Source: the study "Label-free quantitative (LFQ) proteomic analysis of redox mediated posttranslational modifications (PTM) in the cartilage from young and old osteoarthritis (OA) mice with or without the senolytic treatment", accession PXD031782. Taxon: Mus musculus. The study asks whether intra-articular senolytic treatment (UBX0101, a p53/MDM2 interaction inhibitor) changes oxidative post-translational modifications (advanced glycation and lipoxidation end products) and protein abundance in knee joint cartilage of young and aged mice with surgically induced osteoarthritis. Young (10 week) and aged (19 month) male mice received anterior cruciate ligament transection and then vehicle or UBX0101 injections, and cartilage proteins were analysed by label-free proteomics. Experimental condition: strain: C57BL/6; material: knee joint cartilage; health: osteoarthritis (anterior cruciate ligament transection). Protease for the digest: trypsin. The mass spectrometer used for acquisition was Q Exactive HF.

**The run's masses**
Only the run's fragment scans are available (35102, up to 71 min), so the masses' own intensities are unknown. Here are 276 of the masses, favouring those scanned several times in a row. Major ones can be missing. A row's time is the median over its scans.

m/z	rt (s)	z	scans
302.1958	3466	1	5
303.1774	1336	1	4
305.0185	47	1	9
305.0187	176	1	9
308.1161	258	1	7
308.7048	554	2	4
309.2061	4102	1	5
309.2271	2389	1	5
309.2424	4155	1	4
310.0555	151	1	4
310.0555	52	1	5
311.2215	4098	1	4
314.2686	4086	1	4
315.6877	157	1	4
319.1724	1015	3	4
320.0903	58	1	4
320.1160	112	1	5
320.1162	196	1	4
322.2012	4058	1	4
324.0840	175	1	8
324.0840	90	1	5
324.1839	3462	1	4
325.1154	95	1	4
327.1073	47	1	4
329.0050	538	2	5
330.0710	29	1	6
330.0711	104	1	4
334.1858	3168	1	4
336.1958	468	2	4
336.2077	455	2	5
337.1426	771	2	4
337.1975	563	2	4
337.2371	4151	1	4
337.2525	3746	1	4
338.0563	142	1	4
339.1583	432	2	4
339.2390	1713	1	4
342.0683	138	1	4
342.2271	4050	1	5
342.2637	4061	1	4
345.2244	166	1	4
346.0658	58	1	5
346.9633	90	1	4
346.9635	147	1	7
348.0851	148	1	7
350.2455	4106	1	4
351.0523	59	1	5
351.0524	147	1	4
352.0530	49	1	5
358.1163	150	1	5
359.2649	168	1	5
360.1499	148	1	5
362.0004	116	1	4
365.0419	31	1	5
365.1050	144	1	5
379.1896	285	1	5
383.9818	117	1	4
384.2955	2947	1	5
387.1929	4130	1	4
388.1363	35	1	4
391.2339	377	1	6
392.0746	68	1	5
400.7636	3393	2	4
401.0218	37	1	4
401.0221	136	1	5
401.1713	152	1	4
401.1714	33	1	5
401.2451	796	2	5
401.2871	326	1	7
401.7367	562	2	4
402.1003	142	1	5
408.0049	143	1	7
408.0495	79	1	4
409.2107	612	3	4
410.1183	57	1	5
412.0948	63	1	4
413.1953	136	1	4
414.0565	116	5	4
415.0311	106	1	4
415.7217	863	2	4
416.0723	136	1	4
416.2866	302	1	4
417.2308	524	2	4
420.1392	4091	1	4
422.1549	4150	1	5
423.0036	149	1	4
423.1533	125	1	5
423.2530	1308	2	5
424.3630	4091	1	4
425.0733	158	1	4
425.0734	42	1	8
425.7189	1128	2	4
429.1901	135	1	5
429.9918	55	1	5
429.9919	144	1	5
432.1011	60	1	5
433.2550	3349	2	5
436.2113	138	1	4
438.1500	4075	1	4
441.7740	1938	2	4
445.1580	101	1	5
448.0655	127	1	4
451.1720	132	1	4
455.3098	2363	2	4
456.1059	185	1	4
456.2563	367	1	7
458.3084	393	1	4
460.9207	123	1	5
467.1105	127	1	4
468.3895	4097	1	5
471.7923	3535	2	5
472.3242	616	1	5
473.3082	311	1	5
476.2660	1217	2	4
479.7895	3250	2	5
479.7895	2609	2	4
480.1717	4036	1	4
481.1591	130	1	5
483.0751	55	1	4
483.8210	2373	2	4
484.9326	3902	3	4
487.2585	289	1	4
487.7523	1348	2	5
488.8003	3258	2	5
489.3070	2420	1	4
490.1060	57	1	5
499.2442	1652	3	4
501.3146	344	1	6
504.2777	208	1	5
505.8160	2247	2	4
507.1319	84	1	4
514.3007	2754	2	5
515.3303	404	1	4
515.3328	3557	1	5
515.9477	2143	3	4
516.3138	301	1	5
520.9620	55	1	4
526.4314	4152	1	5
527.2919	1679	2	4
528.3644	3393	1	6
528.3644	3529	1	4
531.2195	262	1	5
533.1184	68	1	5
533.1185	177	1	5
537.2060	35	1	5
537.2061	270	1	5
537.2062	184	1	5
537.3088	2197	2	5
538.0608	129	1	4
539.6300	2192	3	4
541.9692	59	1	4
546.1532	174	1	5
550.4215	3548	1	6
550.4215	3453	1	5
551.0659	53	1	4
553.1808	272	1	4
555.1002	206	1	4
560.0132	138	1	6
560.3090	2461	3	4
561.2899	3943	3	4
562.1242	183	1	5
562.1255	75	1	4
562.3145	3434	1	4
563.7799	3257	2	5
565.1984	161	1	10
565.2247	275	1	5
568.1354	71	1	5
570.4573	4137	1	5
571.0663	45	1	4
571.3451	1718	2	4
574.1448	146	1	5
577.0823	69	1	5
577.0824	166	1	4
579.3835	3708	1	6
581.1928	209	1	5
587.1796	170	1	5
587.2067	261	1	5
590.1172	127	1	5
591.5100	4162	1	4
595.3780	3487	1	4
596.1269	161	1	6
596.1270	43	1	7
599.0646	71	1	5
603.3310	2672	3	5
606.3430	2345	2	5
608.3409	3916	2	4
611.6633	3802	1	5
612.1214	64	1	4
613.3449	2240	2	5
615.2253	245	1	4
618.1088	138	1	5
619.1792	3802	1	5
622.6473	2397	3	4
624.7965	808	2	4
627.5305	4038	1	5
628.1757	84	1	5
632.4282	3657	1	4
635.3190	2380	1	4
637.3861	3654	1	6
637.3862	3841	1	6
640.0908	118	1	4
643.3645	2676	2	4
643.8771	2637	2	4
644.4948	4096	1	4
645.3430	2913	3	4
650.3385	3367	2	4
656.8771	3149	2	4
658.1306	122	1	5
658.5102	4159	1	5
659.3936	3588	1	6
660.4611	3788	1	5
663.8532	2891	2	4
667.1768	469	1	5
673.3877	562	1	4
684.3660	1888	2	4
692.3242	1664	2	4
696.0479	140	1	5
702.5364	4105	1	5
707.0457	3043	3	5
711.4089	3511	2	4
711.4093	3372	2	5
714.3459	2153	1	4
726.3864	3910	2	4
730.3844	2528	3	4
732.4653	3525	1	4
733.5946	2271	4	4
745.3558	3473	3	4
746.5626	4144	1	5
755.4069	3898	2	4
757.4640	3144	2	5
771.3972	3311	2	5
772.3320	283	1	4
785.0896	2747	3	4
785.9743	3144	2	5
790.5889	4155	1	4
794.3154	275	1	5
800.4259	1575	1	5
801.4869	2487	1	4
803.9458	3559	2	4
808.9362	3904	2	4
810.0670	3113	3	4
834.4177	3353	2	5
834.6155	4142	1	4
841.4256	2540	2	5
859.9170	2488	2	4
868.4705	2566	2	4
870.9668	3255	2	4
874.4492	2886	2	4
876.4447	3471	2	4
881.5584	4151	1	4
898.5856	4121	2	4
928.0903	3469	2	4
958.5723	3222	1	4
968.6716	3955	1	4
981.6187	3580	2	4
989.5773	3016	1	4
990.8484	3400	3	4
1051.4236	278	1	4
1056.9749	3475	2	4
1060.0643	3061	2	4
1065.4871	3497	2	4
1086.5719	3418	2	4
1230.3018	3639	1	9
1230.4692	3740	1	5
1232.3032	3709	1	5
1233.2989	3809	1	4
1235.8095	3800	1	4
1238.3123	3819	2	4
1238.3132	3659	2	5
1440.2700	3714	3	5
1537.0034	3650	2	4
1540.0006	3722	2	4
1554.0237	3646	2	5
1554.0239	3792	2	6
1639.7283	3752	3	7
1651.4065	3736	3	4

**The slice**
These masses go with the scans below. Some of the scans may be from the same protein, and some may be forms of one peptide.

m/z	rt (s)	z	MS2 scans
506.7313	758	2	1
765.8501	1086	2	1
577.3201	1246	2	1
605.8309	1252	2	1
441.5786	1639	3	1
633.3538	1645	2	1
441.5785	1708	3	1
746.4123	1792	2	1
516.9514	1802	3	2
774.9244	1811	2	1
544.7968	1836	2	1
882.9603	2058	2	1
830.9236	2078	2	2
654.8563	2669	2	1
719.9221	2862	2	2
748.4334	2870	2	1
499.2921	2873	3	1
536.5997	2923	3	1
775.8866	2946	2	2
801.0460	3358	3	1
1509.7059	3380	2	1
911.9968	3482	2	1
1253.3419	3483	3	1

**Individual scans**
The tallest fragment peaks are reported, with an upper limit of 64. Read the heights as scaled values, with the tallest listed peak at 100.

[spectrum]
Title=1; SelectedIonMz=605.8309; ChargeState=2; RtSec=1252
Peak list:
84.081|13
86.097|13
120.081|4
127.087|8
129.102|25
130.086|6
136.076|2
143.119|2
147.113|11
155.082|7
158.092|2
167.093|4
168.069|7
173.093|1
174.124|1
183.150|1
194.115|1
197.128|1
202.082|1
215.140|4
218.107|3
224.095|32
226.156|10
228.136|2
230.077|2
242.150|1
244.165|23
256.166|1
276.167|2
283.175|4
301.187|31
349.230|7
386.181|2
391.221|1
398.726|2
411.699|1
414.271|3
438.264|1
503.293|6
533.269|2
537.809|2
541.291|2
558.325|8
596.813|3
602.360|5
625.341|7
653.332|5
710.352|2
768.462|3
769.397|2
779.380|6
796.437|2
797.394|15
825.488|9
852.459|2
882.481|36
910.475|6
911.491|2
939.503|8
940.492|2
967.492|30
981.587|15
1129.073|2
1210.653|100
First choice: [+57.0215]-GDRGPIGSIGPK
Certainty: leaning, 65%
Other possibilities: GD[+57.0215]RGPIGSIGPK (doubtful, 5%)
The doubt is over which residue is modified.
What each peak is, assuming the first: [(84.081, "K-NH3 immonium"), (86.097, "L/I immonium"), (129.102, "y1-H2O"), (130.086, "y1-NH3"), (147.113, "y1"), (202.082, "a2"), (226.156, "y2-H2O"), (230.077, "b2"), (244.165, "y2"), (283.175, "y3-H2O"), (301.187, "y3"), (386.181, "b3"), (414.271, "y4"), (541.291, "y6-NH3"), (558.325, "y6"), (625.341, "a6"), (653.332, "b6"), (710.352, "b7"), (768.462, "y8"), (769.397, "a8"), (779.380, "b8-H2O"), (797.394, "b8"), (825.488, "y9"), (882.481, "a9"), (910.475, "b9"), (939.503, "a10"), (967.492, "b10"), (981.587, "y10"), (1210.653, "prec")]

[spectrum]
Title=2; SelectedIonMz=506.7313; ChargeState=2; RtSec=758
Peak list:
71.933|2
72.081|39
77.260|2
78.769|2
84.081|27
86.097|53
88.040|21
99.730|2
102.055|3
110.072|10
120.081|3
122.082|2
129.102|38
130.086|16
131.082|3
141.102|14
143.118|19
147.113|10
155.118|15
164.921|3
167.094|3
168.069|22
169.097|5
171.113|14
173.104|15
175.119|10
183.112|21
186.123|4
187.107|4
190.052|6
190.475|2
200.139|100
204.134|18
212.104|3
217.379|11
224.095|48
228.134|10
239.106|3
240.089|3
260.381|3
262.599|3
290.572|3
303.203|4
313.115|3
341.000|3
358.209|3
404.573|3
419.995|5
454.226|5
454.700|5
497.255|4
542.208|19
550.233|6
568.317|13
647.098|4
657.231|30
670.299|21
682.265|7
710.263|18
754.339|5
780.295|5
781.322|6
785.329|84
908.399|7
First choice: NIDSEEVGK and a sodium ion in place of a proton (+21.982 Da), position not fixed by the fragments
Certainty: fairly confident, 90%
What each peak is: [(72.081, "V immonium"), (84.081, "K-NH3 immonium"), (86.097, "L/I immonium"), (88.040, "D immonium"), (102.055, "E immonium"), (129.102, "y1-H2O"), (130.086, "y1-NH3"), (147.113, "y1"), (186.123, "y2-H2O"), (187.107, "y2-NH3"), (200.139, "a2"), (204.134, "y2"), (228.134, "b2"), (303.203, "y3"), (454.226, "y4"), (542.208, "b5-NH3"), (670.299, "y6"), (682.265, "a6"), (710.263, "b6"), (785.329, "y7")]

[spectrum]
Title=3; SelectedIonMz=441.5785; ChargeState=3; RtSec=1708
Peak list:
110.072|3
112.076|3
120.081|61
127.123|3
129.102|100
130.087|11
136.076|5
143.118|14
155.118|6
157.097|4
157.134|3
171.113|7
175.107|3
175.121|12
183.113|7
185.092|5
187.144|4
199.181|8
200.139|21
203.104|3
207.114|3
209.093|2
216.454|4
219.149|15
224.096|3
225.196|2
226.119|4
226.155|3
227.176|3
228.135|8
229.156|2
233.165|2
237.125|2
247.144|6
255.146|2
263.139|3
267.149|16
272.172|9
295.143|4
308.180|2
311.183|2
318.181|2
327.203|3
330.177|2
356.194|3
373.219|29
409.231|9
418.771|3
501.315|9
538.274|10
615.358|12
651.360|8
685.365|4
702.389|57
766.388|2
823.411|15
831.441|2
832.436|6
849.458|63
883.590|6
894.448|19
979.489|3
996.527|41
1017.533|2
First choice: [+57.0215]-VAVFFSNKPTR
Certainty: fairly confident, 85%
What each peak is: [(120.081, "F immonium"), (129.102, "a1"), (143.118, "internal AV-CO"), (157.097, "b1"), (171.113, "internal AV"), (175.121, "y1"), (200.139, "a2"), (219.149, "internal VF-CO"), (226.155, "internal KP"), (228.135, "b2"), (247.144, "internal VF"), (267.149, "internal FF-CO"), (295.143, "internal FF"), (308.180, "y5^2"), (318.181, "internal AVF"), (327.203, "b3"), (330.177, "internal SNK"), (356.194, "y3-NH3"), (373.219, "y3"), (501.315, "y4"), (615.358, "y5"), (685.365, "y6-NH3"), (702.389, "y6"), (831.441, "y7-H2O"), (832.436, "y7-NH3"), (849.458, "y7"), (996.527, "y8")]

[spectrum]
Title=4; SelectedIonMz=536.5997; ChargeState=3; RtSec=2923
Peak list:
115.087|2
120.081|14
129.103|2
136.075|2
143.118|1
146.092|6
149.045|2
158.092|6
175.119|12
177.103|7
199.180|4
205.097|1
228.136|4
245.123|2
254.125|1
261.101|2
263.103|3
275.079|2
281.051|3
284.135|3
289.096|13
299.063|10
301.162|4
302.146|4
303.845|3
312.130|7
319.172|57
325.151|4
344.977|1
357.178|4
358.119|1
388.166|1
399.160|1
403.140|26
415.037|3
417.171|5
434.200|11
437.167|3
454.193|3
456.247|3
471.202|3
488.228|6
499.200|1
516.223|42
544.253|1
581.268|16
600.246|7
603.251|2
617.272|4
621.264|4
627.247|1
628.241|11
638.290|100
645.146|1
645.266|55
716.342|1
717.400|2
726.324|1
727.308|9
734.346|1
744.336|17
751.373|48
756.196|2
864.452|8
First choice: [+57.0215]-AC[+57.0215]NLEVILGFDGSR
Certainty: fairly confident, 90%
What each peak is: [(120.081, "F immonium"), (158.092, "y1-NH3"), (175.119, "y1"), (177.103, "internal GF-CO"), (205.097, "internal GF"), (228.136, "internal NL"), (245.123, "y2-NH3"), (261.101, "a2"), (263.103, "internal FD"), (275.079, "internal C[+57.0215]N"), (289.096, "b2"), (301.162, "y3-H2O"), (302.146, "y3-NH3"), (319.172, "y3"), (357.178, "internal NLE"), (388.166, "internal C[+57.0215]NL"), (403.140, "b3"), (417.171, "y4-NH3"), (434.200, "y4"), (456.247, "internal NLEV"), (488.228, "a4"), (499.200, "b4-NH3"), (516.223, "b4"), (581.268, "y5"), (617.272, "a5"), (621.264, "y6-NH3"), (628.241, "b5-NH3"), (638.290, "y6"), (645.266, "b5"), (716.342, "a6"), (726.324, "b6-H2O"), (727.308, "b6-NH3"), (734.346, "y7-NH3"), (744.336, "b6"), (751.373, "y7"), (864.452, "y8")]

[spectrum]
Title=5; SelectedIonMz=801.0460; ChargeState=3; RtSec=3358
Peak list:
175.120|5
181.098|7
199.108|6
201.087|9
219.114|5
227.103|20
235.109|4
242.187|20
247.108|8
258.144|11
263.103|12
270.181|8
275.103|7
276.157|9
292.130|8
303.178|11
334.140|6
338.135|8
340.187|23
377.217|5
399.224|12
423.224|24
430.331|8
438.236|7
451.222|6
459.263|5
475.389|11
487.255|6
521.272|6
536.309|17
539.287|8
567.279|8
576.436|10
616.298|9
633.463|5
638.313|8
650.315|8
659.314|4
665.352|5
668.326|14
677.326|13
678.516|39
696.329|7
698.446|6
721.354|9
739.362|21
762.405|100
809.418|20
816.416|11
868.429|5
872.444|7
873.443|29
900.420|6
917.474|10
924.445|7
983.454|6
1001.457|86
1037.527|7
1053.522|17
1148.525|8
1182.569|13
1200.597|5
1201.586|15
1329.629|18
First choice: TPSGPVEAFDFAEYQPELFEK
Certainty: confident, 99%
What each peak is: [(181.098, "b2-H2O"), (199.108, "b2"), (201.087, "internal EA"), (219.114, "internal AF"), (227.103, "internal PE"), (235.109, "internal FD-CO"), (258.144, "a3"), (263.103, "internal FD"), (276.157, "y2"), (292.130, "internal YQ"), (334.140, "internal AFD"), (340.187, "internal PEL"), (423.224, "y3"), (438.236, "internal PSGPV"), (487.255, "internal PELF"), (521.272, "b6-H2O"), (536.309, "y4"), (539.287, "b6"), (567.279, "internal PSGPVE"), (616.298, "internal PELFE"), (650.315, "b7-H2O"), (665.352, "y5"), (668.326, "b7"), (721.354, "b8-H2O"), (739.362, "b8"), (762.405, "y6"), (872.444, "y7-H2O"), (873.443, "y7-NH3"), (983.454, "b10-H2O"), (1001.457, "b10"), (1053.522, "y8"), (1148.525, "b11"), (1182.569, "y9")]

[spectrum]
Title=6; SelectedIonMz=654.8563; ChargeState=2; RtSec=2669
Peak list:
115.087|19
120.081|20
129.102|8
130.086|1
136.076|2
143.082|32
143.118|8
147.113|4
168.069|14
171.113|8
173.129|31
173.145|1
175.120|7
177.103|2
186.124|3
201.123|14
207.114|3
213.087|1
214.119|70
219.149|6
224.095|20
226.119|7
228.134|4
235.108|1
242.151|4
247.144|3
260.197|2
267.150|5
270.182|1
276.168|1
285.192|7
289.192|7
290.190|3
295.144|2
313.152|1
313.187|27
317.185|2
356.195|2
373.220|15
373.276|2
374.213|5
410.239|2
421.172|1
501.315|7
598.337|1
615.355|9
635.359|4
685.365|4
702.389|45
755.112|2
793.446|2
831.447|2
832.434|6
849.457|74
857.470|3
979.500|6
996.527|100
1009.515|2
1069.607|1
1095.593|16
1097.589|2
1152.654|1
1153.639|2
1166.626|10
Against scan 3, the neutral mass is about 14.02 Da lighter. Recurring here: that scan's y1, y3, y4, y5, y6, y7 and y8. Shifted by that mass: that scan's b1 to 143.082, b2 to 214.119, b3 to 313.187.
First choice: [+43.0058]-VAVFFSNKPTR
Certainty: fairly confident, 90%
What each peak is: [(115.087, "a1"), (120.081, "F immonium"), (143.082, "b1"), (143.118, "internal AV-CO"), (171.113, "internal AV"), (175.120, "y1"), (186.124, "a2"), (207.114, "internal FS-CO"), (214.119, "b2"), (219.149, "internal VF-CO"), (235.108, "internal FS"), (247.144, "internal VF"), (267.150, "internal FF-CO"), (276.168, "y2"), (285.192, "a3"), (295.144, "internal FF"), (313.187, "b3"), (356.195, "y3-NH3"), (373.220, "y3"), (501.315, "y4"), (615.355, "y5"), (685.365, "y6-NH3"), (702.389, "y6"), (831.447, "y7-H2O"), (832.434, "y7-NH3"), (849.457, "y7"), (979.500, "y8-NH3"), (996.527, "y8"), (1095.593, "y9"), (1166.626, "y10")]

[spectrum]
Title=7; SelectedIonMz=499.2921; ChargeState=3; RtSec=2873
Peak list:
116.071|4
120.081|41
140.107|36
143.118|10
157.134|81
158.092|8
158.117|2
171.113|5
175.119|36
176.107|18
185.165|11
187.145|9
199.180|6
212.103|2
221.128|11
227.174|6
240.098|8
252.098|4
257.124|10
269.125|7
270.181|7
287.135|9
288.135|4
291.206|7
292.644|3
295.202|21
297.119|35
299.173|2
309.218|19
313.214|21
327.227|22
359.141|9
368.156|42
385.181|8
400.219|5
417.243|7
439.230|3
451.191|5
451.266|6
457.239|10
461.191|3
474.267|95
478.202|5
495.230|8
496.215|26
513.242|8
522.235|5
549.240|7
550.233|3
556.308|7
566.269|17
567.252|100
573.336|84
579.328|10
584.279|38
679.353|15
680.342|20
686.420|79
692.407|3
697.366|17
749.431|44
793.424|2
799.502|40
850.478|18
First choice: [+57.0215]-QAGAQALILVGLER
Certainty: doubtful, 30%
What each peak is: [(143.118, "internal GL-CO"), (158.092, "a1"), (171.113, "internal GL"), (175.119, "y1"), (199.180, "internal LI-CO"), (227.174, "internal LI"), (240.098, "b2-NH3"), (257.124, "b2"), (270.181, "internal LVG"), (287.135, "y2-NH3"), (297.119, "b3-NH3"), (368.156, "b4-NH3"), (385.181, "b4"), (400.219, "y3-NH3"), (417.243, "y3"), (457.239, "y4-NH3"), (474.267, "y4"), (495.230, "b5-H2O"), (496.215, "b5-NH3"), (513.242, "b5"), (556.308, "y5-NH3"), (566.269, "b6-H2O"), (567.252, "b6-NH3"), (573.336, "y5"), (584.279, "b6"), (679.353, "b7-H2O"), (680.342, "b7-NH3"), (686.420, "y6"), (697.366, "b7"), (793.424, "b8-NH3"), (799.502, "y7")]

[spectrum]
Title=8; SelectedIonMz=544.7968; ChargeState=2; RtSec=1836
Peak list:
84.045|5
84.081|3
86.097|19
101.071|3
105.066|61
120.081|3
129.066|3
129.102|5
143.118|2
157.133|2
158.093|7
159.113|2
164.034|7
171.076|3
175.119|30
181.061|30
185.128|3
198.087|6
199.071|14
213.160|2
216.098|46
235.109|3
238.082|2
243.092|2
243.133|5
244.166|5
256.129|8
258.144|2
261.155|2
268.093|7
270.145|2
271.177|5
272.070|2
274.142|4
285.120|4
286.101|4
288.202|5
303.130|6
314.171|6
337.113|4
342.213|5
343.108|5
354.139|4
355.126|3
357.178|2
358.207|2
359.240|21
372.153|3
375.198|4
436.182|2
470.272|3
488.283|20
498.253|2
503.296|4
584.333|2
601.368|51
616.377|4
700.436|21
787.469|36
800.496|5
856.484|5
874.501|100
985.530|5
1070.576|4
First choice: QC[+57.0215]ALIQSIR
Certainty: leaning, 75%
What each peak is: [(84.045, "Q-NH3 immonium"), (86.097, "L/I immonium"), (101.071, "a1"), (158.093, "y1-NH3"), (175.119, "y1"), (271.177, "y2-NH3"), (272.070, "b2-NH3"), (288.202, "y2"), (343.108, "b3-NH3"), (358.207, "y3-NH3"), (503.296, "y4"), (616.377, "y5"), (800.496, "y7")]

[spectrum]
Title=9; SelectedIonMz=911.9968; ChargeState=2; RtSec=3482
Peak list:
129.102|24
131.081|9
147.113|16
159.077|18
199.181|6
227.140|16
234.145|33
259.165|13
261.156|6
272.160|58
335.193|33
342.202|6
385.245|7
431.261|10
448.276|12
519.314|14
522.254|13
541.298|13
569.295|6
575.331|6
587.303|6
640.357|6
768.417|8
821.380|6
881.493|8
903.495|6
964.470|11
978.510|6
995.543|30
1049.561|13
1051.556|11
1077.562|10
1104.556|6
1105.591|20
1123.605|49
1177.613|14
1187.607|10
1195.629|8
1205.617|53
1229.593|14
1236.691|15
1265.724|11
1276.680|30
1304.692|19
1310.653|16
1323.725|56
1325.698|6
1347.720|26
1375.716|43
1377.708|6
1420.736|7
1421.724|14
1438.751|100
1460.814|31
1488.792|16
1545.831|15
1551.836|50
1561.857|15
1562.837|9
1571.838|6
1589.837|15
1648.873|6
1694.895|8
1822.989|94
First choice: not identified

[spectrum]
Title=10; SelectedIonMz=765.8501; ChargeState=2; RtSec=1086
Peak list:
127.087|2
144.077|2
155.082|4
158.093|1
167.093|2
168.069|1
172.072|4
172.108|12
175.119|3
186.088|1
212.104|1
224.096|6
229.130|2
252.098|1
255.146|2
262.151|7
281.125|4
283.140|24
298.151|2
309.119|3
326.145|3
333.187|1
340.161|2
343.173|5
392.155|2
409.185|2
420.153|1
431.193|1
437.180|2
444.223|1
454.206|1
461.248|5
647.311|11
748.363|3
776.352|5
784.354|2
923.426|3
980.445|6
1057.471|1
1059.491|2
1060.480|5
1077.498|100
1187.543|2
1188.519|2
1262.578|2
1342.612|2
First choice: [+57.0215]-GGPGQPGFEGEQGTR
Certainty: leaning, 65%
What each peak is: [(127.087, "internal GP-CO"), (144.077, "a2"), (155.082, "internal GP"), (158.093, "y1-NH3"), (172.072, "b2"), (175.119, "y1"), (186.088, "internal GQ"), (212.104, "internal GPG"), (283.140, "internal PGQ"), (298.151, "a4"), (326.145, "b4"), (333.187, "y3"), (340.161, "internal GPGQ"), (431.193, "internal PGFE"), (437.180, "b5-NH3"), (444.223, "y4-NH3"), (454.206, "b5"), (461.248, "y4"), (647.311, "y6"), (776.352, "y7"), (923.426, "y8"), (980.445, "y9"), (1059.491, "y10-H2O"), (1060.480, "y10-NH3"), (1077.498, "y10"), (1187.543, "y11-H2O"), (1188.519, "y11-NH3"), (1262.578, "y12"), (1342.612, "y13-NH3")]

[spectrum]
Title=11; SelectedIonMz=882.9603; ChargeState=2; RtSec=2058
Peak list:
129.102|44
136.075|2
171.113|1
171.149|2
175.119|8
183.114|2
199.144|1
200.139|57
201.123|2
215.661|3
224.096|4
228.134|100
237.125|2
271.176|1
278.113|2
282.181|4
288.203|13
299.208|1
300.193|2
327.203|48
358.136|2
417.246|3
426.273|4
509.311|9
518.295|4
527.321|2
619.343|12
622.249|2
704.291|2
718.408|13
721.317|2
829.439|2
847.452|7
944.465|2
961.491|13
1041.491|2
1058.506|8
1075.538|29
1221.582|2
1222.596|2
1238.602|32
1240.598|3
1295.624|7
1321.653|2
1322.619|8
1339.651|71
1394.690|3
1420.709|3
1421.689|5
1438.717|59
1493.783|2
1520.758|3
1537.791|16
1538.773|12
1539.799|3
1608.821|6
First choice: [+57.0215]-VAVVTYNNEVTTEIR
Certainty: fairly confident, 90%
What each peak is: [(129.102, "a1"), (136.075, "Y immonium"), (171.113, "internal AV"), (171.149, "internal VV-CO"), (175.119, "y1"), (183.114, "internal VT-H2O"), (199.144, "internal VV"), (200.139, "a2"), (201.123, "internal VT"), (228.134, "b2"), (271.176, "y2-NH3"), (278.113, "internal YN"), (282.181, "internal VVT-H2O"), (288.203, "y2"), (299.208, "a3"), (300.193, "internal VVT"), (327.203, "b3"), (358.136, "internal NNE"), (417.246, "y3"), (426.273, "b4"), (509.311, "b5-H2O"), (518.295, "y4"), (527.321, "b5"), (619.343, "y5"), (718.408, "y6"), (829.439, "y7-H2O"), (847.452, "y7"), (944.465, "y8-NH3"), (961.491, "y8"), (1058.506, "y9-NH3"), (1075.538, "y9"), (1221.582, "y10-NH3"), (1222.596, "y10-NH3 isotope"), (1238.602, "y10"), (1322.619, "y11-NH3"), (1339.651, "y11"), (1420.709, "y12-H2O"), (1421.689, "y12-NH3"), (1438.717, "y12"), (1520.758, "y13-NH3"), (1537.791, "y13"), (1608.821, "y14")]

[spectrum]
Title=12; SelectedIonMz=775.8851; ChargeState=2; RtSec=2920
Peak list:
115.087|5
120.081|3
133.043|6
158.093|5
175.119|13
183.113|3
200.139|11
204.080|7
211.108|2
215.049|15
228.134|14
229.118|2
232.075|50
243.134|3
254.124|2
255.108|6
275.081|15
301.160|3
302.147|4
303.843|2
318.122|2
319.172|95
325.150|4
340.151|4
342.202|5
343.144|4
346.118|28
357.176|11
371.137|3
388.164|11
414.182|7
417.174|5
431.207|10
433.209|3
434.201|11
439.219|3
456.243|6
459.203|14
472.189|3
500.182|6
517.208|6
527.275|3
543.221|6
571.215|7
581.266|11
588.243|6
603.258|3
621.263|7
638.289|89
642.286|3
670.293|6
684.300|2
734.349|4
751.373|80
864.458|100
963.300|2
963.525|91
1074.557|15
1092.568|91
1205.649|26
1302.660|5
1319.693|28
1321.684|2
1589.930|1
Compared with scan 4, this peptide measures about 57.02 Da lighter. The peaks in common include that scan's y1, y3, y4, y5, y6, y7 and y8. Moved by the same mass: scan 4's b2 to 232.075, b3 to 346.118, b4 to 459.203, b5 to 588.243.
First choice: AC[+57.0215]NLEVILGFDGSR
Certainty: confident, 99%
What each peak is: [(120.081, "F immonium"), (133.043, "C(cam) immonium"), (158.093, "y1-NH3"), (175.119, "y1"), (200.139, "internal NL-CO"), (204.080, "a2"), (211.108, "internal EV-H2O"), (228.134, "internal NL"), (229.118, "internal EV"), (232.075, "b2"), (243.134, "internal LE"), (275.081, "internal C[+57.0215]N"), (301.160, "y3-H2O"), (302.147, "y3-NH3"), (318.122, "a3"), (319.172, "y3"), (342.202, "internal LEV"), (346.118, "b3"), (357.176, "internal NLE"), (388.164, "internal C[+57.0215]NL"), (417.174, "y4-NH3"), (431.207, "a4"), (433.209, "internal LGFD"), (434.201, "y4"), (456.243, "internal NLEV"), (459.203, "b4"), (517.208, "internal C[+57.0215]NLE"), (571.215, "b5-NH3"), (581.266, "y5"), (588.243, "b5"), (621.263, "y6-NH3"), (638.289, "y6"), (670.293, "b6-NH3"), (734.349, "y7-NH3"), (751.373, "y7"), (864.458, "y8"), (963.525, "y9"), (1074.557, "y10-H2O"), (1092.568, "y10"), (1205.649, "y11"), (1302.660, "y12-NH3"), (1319.693, "y12")]

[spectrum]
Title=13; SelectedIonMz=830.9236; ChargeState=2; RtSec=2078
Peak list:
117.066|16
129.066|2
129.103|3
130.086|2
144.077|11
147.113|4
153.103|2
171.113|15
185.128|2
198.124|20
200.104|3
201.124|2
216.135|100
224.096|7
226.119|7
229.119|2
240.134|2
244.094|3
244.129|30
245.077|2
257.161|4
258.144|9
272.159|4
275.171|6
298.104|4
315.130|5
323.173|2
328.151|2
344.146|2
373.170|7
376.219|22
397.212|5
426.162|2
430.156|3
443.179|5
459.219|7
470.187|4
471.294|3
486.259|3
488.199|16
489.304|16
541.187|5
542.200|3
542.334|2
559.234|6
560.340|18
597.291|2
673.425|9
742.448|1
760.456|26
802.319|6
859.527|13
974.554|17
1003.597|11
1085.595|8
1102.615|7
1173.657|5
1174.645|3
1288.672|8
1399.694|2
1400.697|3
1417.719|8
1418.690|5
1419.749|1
First choice: [+57.0215]-SVEDAQDVSLALTQK
Certainty: tentative, 60%
What each peak is: [(117.066, "a1"), (129.103, "y1-H2O"), (130.086, "y1-NH3"), (147.113, "y1"), (185.128, "internal LA"), (200.104, "internal AQ"), (201.124, "internal SL"), (216.135, "a2"), (226.119, "b2-H2O"), (229.119, "internal VE"), (244.094, "internal QD"), (244.129, "b2"), (245.077, "internal ED"), (257.161, "y2-H2O"), (258.144, "y2-NH3"), (272.159, "internal SLA"), (275.171, "y2"), (315.130, "internal DAQ"), (344.146, "internal VED"), (373.170, "b3"), (376.219, "y3"), (430.156, "internal DAQD"), (470.187, "b4-H2O"), (471.294, "y4-H2O"), (488.199, "b4"), (489.304, "y4"), (542.334, "y5-H2O"), (559.234, "b5"), (560.340, "y5"), (673.425, "y6"), (742.448, "y7-H2O"), (760.456, "y7"), (802.319, "b7"), (859.527, "y8"), (974.554, "y9"), (1102.615, "y10"), (1173.657, "y11"), (1288.672, "y12"), (1399.694, "y13-H2O"), (1400.697, "y13-NH3"), (1417.719, "y13")]

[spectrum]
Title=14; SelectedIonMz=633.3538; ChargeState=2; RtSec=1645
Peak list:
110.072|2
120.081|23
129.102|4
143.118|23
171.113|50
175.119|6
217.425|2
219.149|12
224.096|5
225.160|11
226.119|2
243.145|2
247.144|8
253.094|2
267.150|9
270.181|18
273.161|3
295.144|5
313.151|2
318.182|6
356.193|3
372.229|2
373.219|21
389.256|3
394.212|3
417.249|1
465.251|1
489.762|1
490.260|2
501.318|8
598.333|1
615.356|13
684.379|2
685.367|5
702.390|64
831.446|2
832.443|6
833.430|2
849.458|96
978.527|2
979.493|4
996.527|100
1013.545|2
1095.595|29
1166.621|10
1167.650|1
Relative to scan 3, this peptide measures about 57.02 Da lighter. Shared peaks include that scan's y1, y3, y4, y5, y6, y7 and y8. Moved by the same mass: scan 3's b2 to 171.113, b3 to 270.181.
First choice: VAVFFSNKPTR
Certainty: confident, 99%
What each peak is: [(120.081, "F immonium"), (143.118, "a2"), (171.113, "b2"), (175.119, "y1"), (219.149, "internal VF-CO"), (243.145, "internal NK"), (247.144, "internal VF"), (267.150, "internal FF-CO"), (270.181, "b3"), (295.144, "internal FF"), (318.182, "internal AVF"), (356.193, "y3-NH3"), (373.219, "y3"), (389.256, "a4"), (394.212, "internal VFF"), (417.249, "b4"), (465.251, "internal AVFF"), (489.762, "y8-H2O^2"), (501.318, "y4"), (598.333, "y5-NH3"), (615.356, "y5"), (684.379, "y6-H2O"), (685.367, "y6-NH3"), (702.390, "y6"), (831.446, "y7-H2O"), (849.458, "y7"), (979.493, "y8-NH3"), (996.527, "y8"), (1095.595, "y9")]

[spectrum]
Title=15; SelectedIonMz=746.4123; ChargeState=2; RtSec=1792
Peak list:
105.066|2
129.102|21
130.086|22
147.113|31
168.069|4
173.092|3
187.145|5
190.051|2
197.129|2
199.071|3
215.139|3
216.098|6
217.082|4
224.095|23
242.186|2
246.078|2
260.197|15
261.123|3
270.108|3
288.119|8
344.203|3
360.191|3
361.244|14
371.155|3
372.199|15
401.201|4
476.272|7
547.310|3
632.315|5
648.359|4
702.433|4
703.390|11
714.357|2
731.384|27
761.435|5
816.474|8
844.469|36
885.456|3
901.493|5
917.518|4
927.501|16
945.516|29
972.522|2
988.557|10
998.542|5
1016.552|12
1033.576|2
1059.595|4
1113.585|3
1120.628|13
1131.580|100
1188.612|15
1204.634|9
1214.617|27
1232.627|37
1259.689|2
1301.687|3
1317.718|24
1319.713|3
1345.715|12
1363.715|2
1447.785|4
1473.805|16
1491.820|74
First choice: SQRPYVLTADTLK
Certainty: confident, 99%
What each peak is: [(129.102, "y1-H2O"), (130.086, "y1-NH3"), (147.113, "y1"), (173.092, "internal TA"), (187.145, "internal LT-CO"), (197.129, "internal LT-H2O"), (199.071, "b2-NH3"), (215.139, "internal LT"), (216.098, "b2"), (217.082, "internal DT"), (242.186, "y2-H2O"), (260.197, "y2"), (261.123, "internal PY"), (270.108, "internal TAD-H2O"), (288.119, "internal TAD"), (344.203, "a3"), (360.191, "internal PYV"), (361.244, "y3"), (372.199, "b3"), (401.201, "internal LTAD"), (476.272, "y4"), (547.310, "y5"), (632.315, "b5"), (648.359, "y6"), (703.390, "a6"), (714.357, "b6-NH3"), (731.384, "b6"), (761.435, "y7"), (816.474, "a7"), (844.469, "b7"), (917.518, "a8"), (927.501, "b8-H2O"), (945.516, "b8"), (988.557, "a9"), (998.542, "b9-H2O"), (1016.552, "b9"), (1120.628, "y10"), (1131.580, "b10"), (1204.634, "a11"), (1214.617, "b11-H2O"), (1232.627, "b11"), (1259.689, "y11-NH3"), (1317.718, "a12"), (1345.715, "b12"), (1491.820, "prec")]

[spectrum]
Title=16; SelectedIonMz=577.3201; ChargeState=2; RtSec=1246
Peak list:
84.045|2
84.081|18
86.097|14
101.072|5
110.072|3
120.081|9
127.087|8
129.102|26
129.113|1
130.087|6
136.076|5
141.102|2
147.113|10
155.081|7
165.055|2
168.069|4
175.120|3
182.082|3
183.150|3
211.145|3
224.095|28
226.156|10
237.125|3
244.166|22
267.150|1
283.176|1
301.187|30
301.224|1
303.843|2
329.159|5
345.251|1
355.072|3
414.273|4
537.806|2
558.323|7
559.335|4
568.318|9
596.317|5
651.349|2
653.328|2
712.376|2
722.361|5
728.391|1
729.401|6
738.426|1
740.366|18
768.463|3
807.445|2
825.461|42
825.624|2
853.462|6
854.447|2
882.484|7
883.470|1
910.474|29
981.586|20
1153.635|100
First choice: GDRGPIGSIGPK
Certainty: confident, 99%
What each peak is: [(84.081, "K-NH3 immonium"), (86.097, "L/I immonium"), (129.102, "y1-H2O"), (129.113, "R immonium"), (130.087, "y1-NH3"), (147.113, "y1"), (226.156, "y2-H2O"), (244.166, "y2"), (283.176, "y3-H2O"), (301.187, "y3"), (329.159, "b3"), (414.273, "y4"), (558.323, "y6"), (568.318, "prec-H2O^2"), (596.317, "b6"), (653.328, "b7"), (712.376, "a8"), (722.361, "b8-H2O"), (740.366, "b8"), (768.463, "y8"), (825.461, "a9"), (853.462, "b9"), (882.484, "a10"), (910.474, "b10"), (981.586, "y10"), (1153.635, "prec")]

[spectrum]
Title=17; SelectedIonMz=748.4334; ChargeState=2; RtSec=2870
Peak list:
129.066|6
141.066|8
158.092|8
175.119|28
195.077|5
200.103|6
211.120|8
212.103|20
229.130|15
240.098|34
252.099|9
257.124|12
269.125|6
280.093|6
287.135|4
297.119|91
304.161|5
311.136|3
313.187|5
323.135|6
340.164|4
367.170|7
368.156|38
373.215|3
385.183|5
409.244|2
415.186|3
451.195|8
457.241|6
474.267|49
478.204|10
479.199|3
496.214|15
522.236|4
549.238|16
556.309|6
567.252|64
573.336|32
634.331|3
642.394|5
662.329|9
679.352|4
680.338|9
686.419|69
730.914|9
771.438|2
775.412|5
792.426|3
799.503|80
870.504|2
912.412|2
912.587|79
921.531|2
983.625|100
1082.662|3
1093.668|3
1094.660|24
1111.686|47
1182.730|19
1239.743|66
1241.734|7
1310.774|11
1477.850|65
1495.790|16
First choice: no peptide assigned

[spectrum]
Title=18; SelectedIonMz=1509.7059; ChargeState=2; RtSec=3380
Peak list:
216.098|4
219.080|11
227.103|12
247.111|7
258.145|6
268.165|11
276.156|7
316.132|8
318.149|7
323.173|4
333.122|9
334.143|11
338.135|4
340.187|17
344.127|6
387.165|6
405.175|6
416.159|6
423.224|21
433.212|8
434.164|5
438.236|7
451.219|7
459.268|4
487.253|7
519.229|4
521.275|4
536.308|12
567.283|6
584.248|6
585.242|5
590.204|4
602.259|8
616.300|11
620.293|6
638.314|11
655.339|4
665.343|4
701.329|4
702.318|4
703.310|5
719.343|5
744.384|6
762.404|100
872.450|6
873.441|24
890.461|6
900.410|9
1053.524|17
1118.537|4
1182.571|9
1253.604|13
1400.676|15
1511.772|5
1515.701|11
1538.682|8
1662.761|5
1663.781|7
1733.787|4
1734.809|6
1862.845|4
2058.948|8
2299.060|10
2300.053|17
Compared with scan 5, this peptide measures about 617.28 Da heavier. Recurring here: scan 5's y2, y3, y4, y5, y6, y8 and y9.
First choice: VSVM[+15.9949]ANTPSGPVEAFDFAEYQPELFEK
Certainty: confident, 99%
What each peak is: [(216.098, "internal NT"), (219.080, "internal M[+15.9949]A"), (227.103, "internal PE"), (247.111, "internal VM[+15.9949]"), (258.145, "y2-H2O"), (268.165, "b3-H2O"), (276.156, "y2"), (316.132, "internal SVM[+15.9949]-H2O"), (318.149, "internal VM[+15.9949]A"), (333.122, "internal M[+15.9949]AN"), (334.143, "internal SVM[+15.9949]"), (340.187, "internal PEL"), (423.224, "y3"), (433.212, "b4"), (438.236, "internal PSGPV"), (487.253, "internal PELF"), (536.308, "y4"), (616.300, "internal PELFE"), (655.339, "b7-CH4SO"), (665.343, "y5"), (701.329, "b7-H2O"), (702.318, "b7-NH3"), (719.343, "b7"), (744.384, "y6-H2O"), (762.404, "y6"), (872.450, "y7-H2O"), (873.441, "y7-NH3"), (890.461, "y7"), (1053.524, "y8"), (1182.571, "y9"), (1253.604, "y10"), (1400.676, "y11"), (1515.701, "y12"), (1662.761, "y13"), (1733.787, "y14"), (1862.845, "y15"), (2058.948, "y17"), (2300.053, "y20")]

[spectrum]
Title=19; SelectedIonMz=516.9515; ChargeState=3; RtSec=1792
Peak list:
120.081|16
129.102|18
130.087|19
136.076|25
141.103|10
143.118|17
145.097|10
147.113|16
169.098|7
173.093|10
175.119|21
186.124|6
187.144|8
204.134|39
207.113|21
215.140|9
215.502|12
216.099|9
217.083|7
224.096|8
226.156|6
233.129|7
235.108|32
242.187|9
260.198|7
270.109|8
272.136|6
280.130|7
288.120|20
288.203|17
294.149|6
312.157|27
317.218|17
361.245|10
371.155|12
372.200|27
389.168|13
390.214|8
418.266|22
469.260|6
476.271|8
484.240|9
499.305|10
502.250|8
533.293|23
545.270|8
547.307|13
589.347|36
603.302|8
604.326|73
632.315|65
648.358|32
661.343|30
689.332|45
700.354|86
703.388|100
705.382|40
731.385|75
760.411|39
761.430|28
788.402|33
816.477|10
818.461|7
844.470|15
Compared with scan 15, this peptide measures about 57.02 Da heavier. The peaks in common include scan 15's b2, b3, b5, b6, b7, y1, y2 and y3. Moved by the same mass: that scan's y4 to 533.293, y5 to 604.326, y6 to 705.382, y7 to 818.461.
First choice: SQRPYVLTAD[+57.0215]TLK
Certainty: leaning, 70%
What each peak is: [(129.102, "y1-H2O"), (130.087, "y1-NH3"), (136.076, "Y immonium"), (147.113, "y1"), (216.099, "b2"), (242.187, "y2-H2O"), (260.198, "y2"), (361.245, "y3"), (372.200, "b3"), (533.293, "y4"), (604.326, "y5"), (632.315, "b5"), (703.388, "a6"), (705.382, "y6"), (731.385, "b6"), (816.477, "a7"), (818.461, "y7"), (844.470, "b7")]

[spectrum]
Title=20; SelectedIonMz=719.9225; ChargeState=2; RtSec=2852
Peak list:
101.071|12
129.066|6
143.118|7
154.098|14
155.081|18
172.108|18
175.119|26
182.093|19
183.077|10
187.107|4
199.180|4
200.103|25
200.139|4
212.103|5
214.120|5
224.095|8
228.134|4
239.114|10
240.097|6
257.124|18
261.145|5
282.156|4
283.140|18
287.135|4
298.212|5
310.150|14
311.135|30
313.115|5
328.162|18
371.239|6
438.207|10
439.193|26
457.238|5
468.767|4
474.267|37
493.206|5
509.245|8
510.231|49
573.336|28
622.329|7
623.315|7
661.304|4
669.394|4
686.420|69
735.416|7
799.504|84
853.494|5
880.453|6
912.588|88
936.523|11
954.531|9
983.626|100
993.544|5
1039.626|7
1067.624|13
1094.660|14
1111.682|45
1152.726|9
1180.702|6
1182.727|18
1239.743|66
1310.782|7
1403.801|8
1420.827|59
First choice: QAGAQALILVGLER
Certainty: confident, 99%
What each peak is: [(101.071, "a1"), (129.066, "internal AG"), (172.108, "a2"), (175.119, "y1"), (182.093, "b2-H2O"), (183.077, "b2-NH3"), (200.103, "b2"), (239.114, "b3-H2O"), (240.097, "b3-NH3"), (257.124, "b3"), (287.135, "y2-NH3"), (298.212, "internal ALI"), (310.150, "b4-H2O"), (311.135, "b4-NH3"), (328.162, "b4"), (438.207, "b5-H2O"), (439.193, "b5-NH3"), (457.238, "y4-NH3"), (474.267, "y4"), (509.245, "b6-H2O"), (510.231, "b6-NH3"), (573.336, "y5"), (622.329, "b7-H2O"), (623.315, "b7-NH3"), (669.394, "y6-NH3"), (686.420, "y6"), (735.416, "b8-H2O"), (799.504, "y7"), (912.588, "y8"), (983.626, "y9"), (1094.660, "y10-NH3"), (1111.682, "y10"), (1182.727, "y11"), (1239.743, "y12"), (1310.782, "y13")]

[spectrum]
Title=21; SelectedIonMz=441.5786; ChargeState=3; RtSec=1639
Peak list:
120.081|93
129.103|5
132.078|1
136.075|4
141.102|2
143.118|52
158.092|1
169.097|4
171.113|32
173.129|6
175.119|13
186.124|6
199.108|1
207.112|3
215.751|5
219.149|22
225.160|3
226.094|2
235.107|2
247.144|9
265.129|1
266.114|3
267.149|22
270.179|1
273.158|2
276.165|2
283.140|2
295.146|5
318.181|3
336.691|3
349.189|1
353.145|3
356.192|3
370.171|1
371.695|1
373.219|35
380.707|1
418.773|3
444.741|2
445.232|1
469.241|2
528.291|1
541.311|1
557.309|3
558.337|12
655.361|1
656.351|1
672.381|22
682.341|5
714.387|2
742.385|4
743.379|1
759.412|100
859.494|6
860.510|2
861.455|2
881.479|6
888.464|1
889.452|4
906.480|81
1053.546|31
Relative to scan 14, the neutral mass is about 57.02 Da heavier. Shared peaks include scan 14's b2, b3, y1 and y3. Moved by the same mass: scan 14's y4 to 558.337, y5 to 672.381, y6 to 759.412, y7 to 906.480, y8 to 1053.546.
First choice: VAVFFSNK[+57.0215]PTR
Certainty: fairly confident, 90%
What each peak is: [(120.081, "F immonium"), (143.118, "a2"), (158.092, "y1-NH3"), (171.113, "b2"), (175.119, "y1"), (199.108, "internal PT"), (207.112, "internal FS-CO"), (219.149, "internal VF-CO"), (235.107, "internal FS"), (247.144, "internal VF"), (267.149, "internal FF-CO"), (270.179, "b3"), (276.165, "y2"), (295.146, "internal FF"), (318.181, "internal AVF"), (336.691, "y5^2"), (356.192, "y3-NH3"), (371.695, "y6-NH3^2"), (373.219, "y3"), (444.741, "y7-H2O^2"), (445.232, "y7-NH3^2"), (541.311, "y4-NH3"), (558.337, "y4"), (655.361, "y5-NH3"), (672.381, "y5"), (742.385, "y6-NH3"), (759.412, "y6"), (888.464, "y7-H2O"), (889.452, "y7-NH3"), (906.480, "y7"), (1053.546, "y8")]

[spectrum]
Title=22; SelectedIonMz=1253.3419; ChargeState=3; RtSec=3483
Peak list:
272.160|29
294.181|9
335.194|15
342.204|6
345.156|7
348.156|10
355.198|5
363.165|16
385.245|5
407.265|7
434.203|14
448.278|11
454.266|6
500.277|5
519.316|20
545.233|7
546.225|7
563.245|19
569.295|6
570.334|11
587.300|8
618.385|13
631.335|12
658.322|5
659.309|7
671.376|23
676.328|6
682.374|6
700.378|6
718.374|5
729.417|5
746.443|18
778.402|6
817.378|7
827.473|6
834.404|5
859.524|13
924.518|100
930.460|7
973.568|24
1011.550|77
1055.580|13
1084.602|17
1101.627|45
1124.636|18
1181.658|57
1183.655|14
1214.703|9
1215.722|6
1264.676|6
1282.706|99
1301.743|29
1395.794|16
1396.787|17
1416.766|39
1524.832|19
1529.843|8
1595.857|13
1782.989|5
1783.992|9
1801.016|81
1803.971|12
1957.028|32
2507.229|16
First choice: SALLDSIQNLQVALTSKQQSLETAM[+15.9949]SFVARNTFK via the M+2 peak
Certainty: leaning, 80%
Other possibilities: SALLDSIQNLQVALTSKQQSLETAM[+15.9949]SFVARN[+0.9840]TFK via the M+1 peak (doubtful, 5%)
A deamidated peptide is hard to tell from a heavier isotope of the unmodified one.
What each peak is, assuming the first: [(272.160, "b3"), (294.181, "y2"), (342.204, "internal LLD"), (345.156, "internal NTF-H2O"), (363.165, "internal NTF"), (385.245, "b4"), (500.277, "b5"), (569.295, "b6-H2O"), (587.300, "b6"), (682.374, "b7-H2O"), (700.378, "b7"), (1011.550, "b19-NH3^2"), (1055.580, "b10"), (1183.655, "b11"), (1264.676, "b12-H2O"), (1282.706, "b12"), (1782.989, "b17"), (1783.992, "b17 isotope")]

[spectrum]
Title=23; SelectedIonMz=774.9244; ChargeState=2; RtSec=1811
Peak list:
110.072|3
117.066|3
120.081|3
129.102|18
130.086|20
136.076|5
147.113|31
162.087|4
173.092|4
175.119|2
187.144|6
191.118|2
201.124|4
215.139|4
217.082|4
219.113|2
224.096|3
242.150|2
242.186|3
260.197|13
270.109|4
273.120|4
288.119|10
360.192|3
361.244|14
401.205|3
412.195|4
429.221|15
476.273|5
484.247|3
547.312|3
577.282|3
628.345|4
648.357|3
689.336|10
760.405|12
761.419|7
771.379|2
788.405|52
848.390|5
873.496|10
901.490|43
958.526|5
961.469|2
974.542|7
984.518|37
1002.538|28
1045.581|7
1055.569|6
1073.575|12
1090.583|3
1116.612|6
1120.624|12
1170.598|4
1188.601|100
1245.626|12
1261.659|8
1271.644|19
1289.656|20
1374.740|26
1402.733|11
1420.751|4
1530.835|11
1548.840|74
Relative to scan 15, the neutral mass is about 57.02 Da heavier. The peaks in common include that scan's y1, y2, y3, y4, y5, y6 and y10. Moved by the same mass: scan 15's b2 to 273.120, b3 to 429.221, b5 to 689.336, b6 to 788.405, b7 to 901.490.
First choice: [+57.0215]-SQRPYVLTADTLK
Certainty: leaning, 70%
What each peak is: [(117.066, "a1"), (129.102, "y1-H2O"), (130.086, "y1-NH3"), (136.076, "Y immonium"), (147.113, "y1"), (173.092, "internal TA"), (187.144, "internal LT-CO"), (215.139, "internal LT"), (217.082, "internal DT"), (242.186, "y2-H2O"), (260.197, "y2"), (270.109, "internal TAD-H2O"), (273.120, "b2"), (288.119, "internal TAD"), (360.192, "internal PYV"), (361.244, "y3"), (401.205, "internal LTAD"), (412.195, "b3-NH3"), (429.221, "b3"), (476.273, "y4"), (547.312, "y5"), (648.357, "y6"), (689.336, "b5"), (771.379, "b6-NH3"), (788.405, "b6"), (873.496, "a7"), (901.490, "b7"), (974.542, "a8"), (984.518, "b8-H2O"), (1002.538, "b8"), (1045.581, "a9"), (1055.569, "b9-H2O"), (1073.575, "b9"), (1120.624, "y10"), (1170.598, "b10-H2O"), (1188.601, "b10"), (1261.659, "a11"), (1271.644, "b11-H2O"), (1289.656, "b11"), (1374.740, "a12"), (1402.733, "b12"), (1548.840, "prec")]

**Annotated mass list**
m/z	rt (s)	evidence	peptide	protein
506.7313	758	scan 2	NIDSEEVGK, carrying a sodium ion in place of a proton (+21.982 Da) at an undetermined site	Col6a3
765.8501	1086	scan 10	[+57.0215]-GGPGQPGFEGEQGTR (uncertain)	Col6a3, if the peptide is right
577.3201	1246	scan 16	GDRGPIGSIGPK	Col6a3
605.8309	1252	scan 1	[+57.0215]-GDRGPIGSIGPK (uncertain)	Col6a3, if the peptide is right
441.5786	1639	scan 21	VAVFFSNK[+57.0215]PTR	Col6a3
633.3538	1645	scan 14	VAVFFSNKPTR	Col6a3
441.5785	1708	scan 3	[+57.0215]-VAVFFSNKPTR	Col6a3
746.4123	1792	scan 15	SQRPYVLTADTLK	Col6a3
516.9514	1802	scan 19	SQRPYVLTAD[+57.0215]TLK (uncertain)	Col6a3, if the peptide is right
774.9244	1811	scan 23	[+57.0215]-SQRPYVLTADTLK (uncertain)	Col6a3, if the peptide is right
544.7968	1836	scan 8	QC[+57.0215]ALIQSIR (uncertain)	Col6a3, if the peptide is right
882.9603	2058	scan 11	[+57.0215]-VAVVTYNNEVTTEIR	Col6a3
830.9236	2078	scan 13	[+57.0215]-SVEDAQDVSLALTQK (uncertain)	Col6a3, if the peptide is right
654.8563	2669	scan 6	[+43.0058]-VAVFFSNKPTR	Col6a3
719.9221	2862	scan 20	QAGAQALILVGLER	Col6a3
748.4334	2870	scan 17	no label	-
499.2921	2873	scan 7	[+57.0215]-QAGAQALILVGLER (only a guess)	Col6a3, if the peptide is right
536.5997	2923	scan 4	[+57.0215]-AC[+57.0215]NLEVILGFDGSR	Col6a3
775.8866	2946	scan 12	AC[+57.0215]NLEVILGFDGSR	Col6a3
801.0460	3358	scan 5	TPSGPVEAFDFAEYQPELFEK	Col6a3
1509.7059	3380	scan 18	VSVM[+15.9949]ANTPSGPVEAFDFAEYQPELFEK	Col6a3
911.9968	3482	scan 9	no label	-
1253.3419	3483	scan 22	SALLDSIQNLQVALTSKQQSLETAM[+15.9949]SFVARNTFK via the M+2 peak (uncertain)	Col6a3

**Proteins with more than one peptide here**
- Scans 2, 3, 4, 5, 6, 11, 12, 14, 15, 16, 18, 20, 21 and 22: 10 peptides of Collagen alpha-3(VI) chain (Col6a3, E9PWQ3). These scans cover residues 1777-1785, 1831-1844, 1884-1910, 1916-1928, 1968-1981, 2038-2049, 2442-2456, 2464-2497 and 2508-2518 of its 3284 residues. Scans 1, 7, 8, 10, 13, 19 and 23 may belong here too.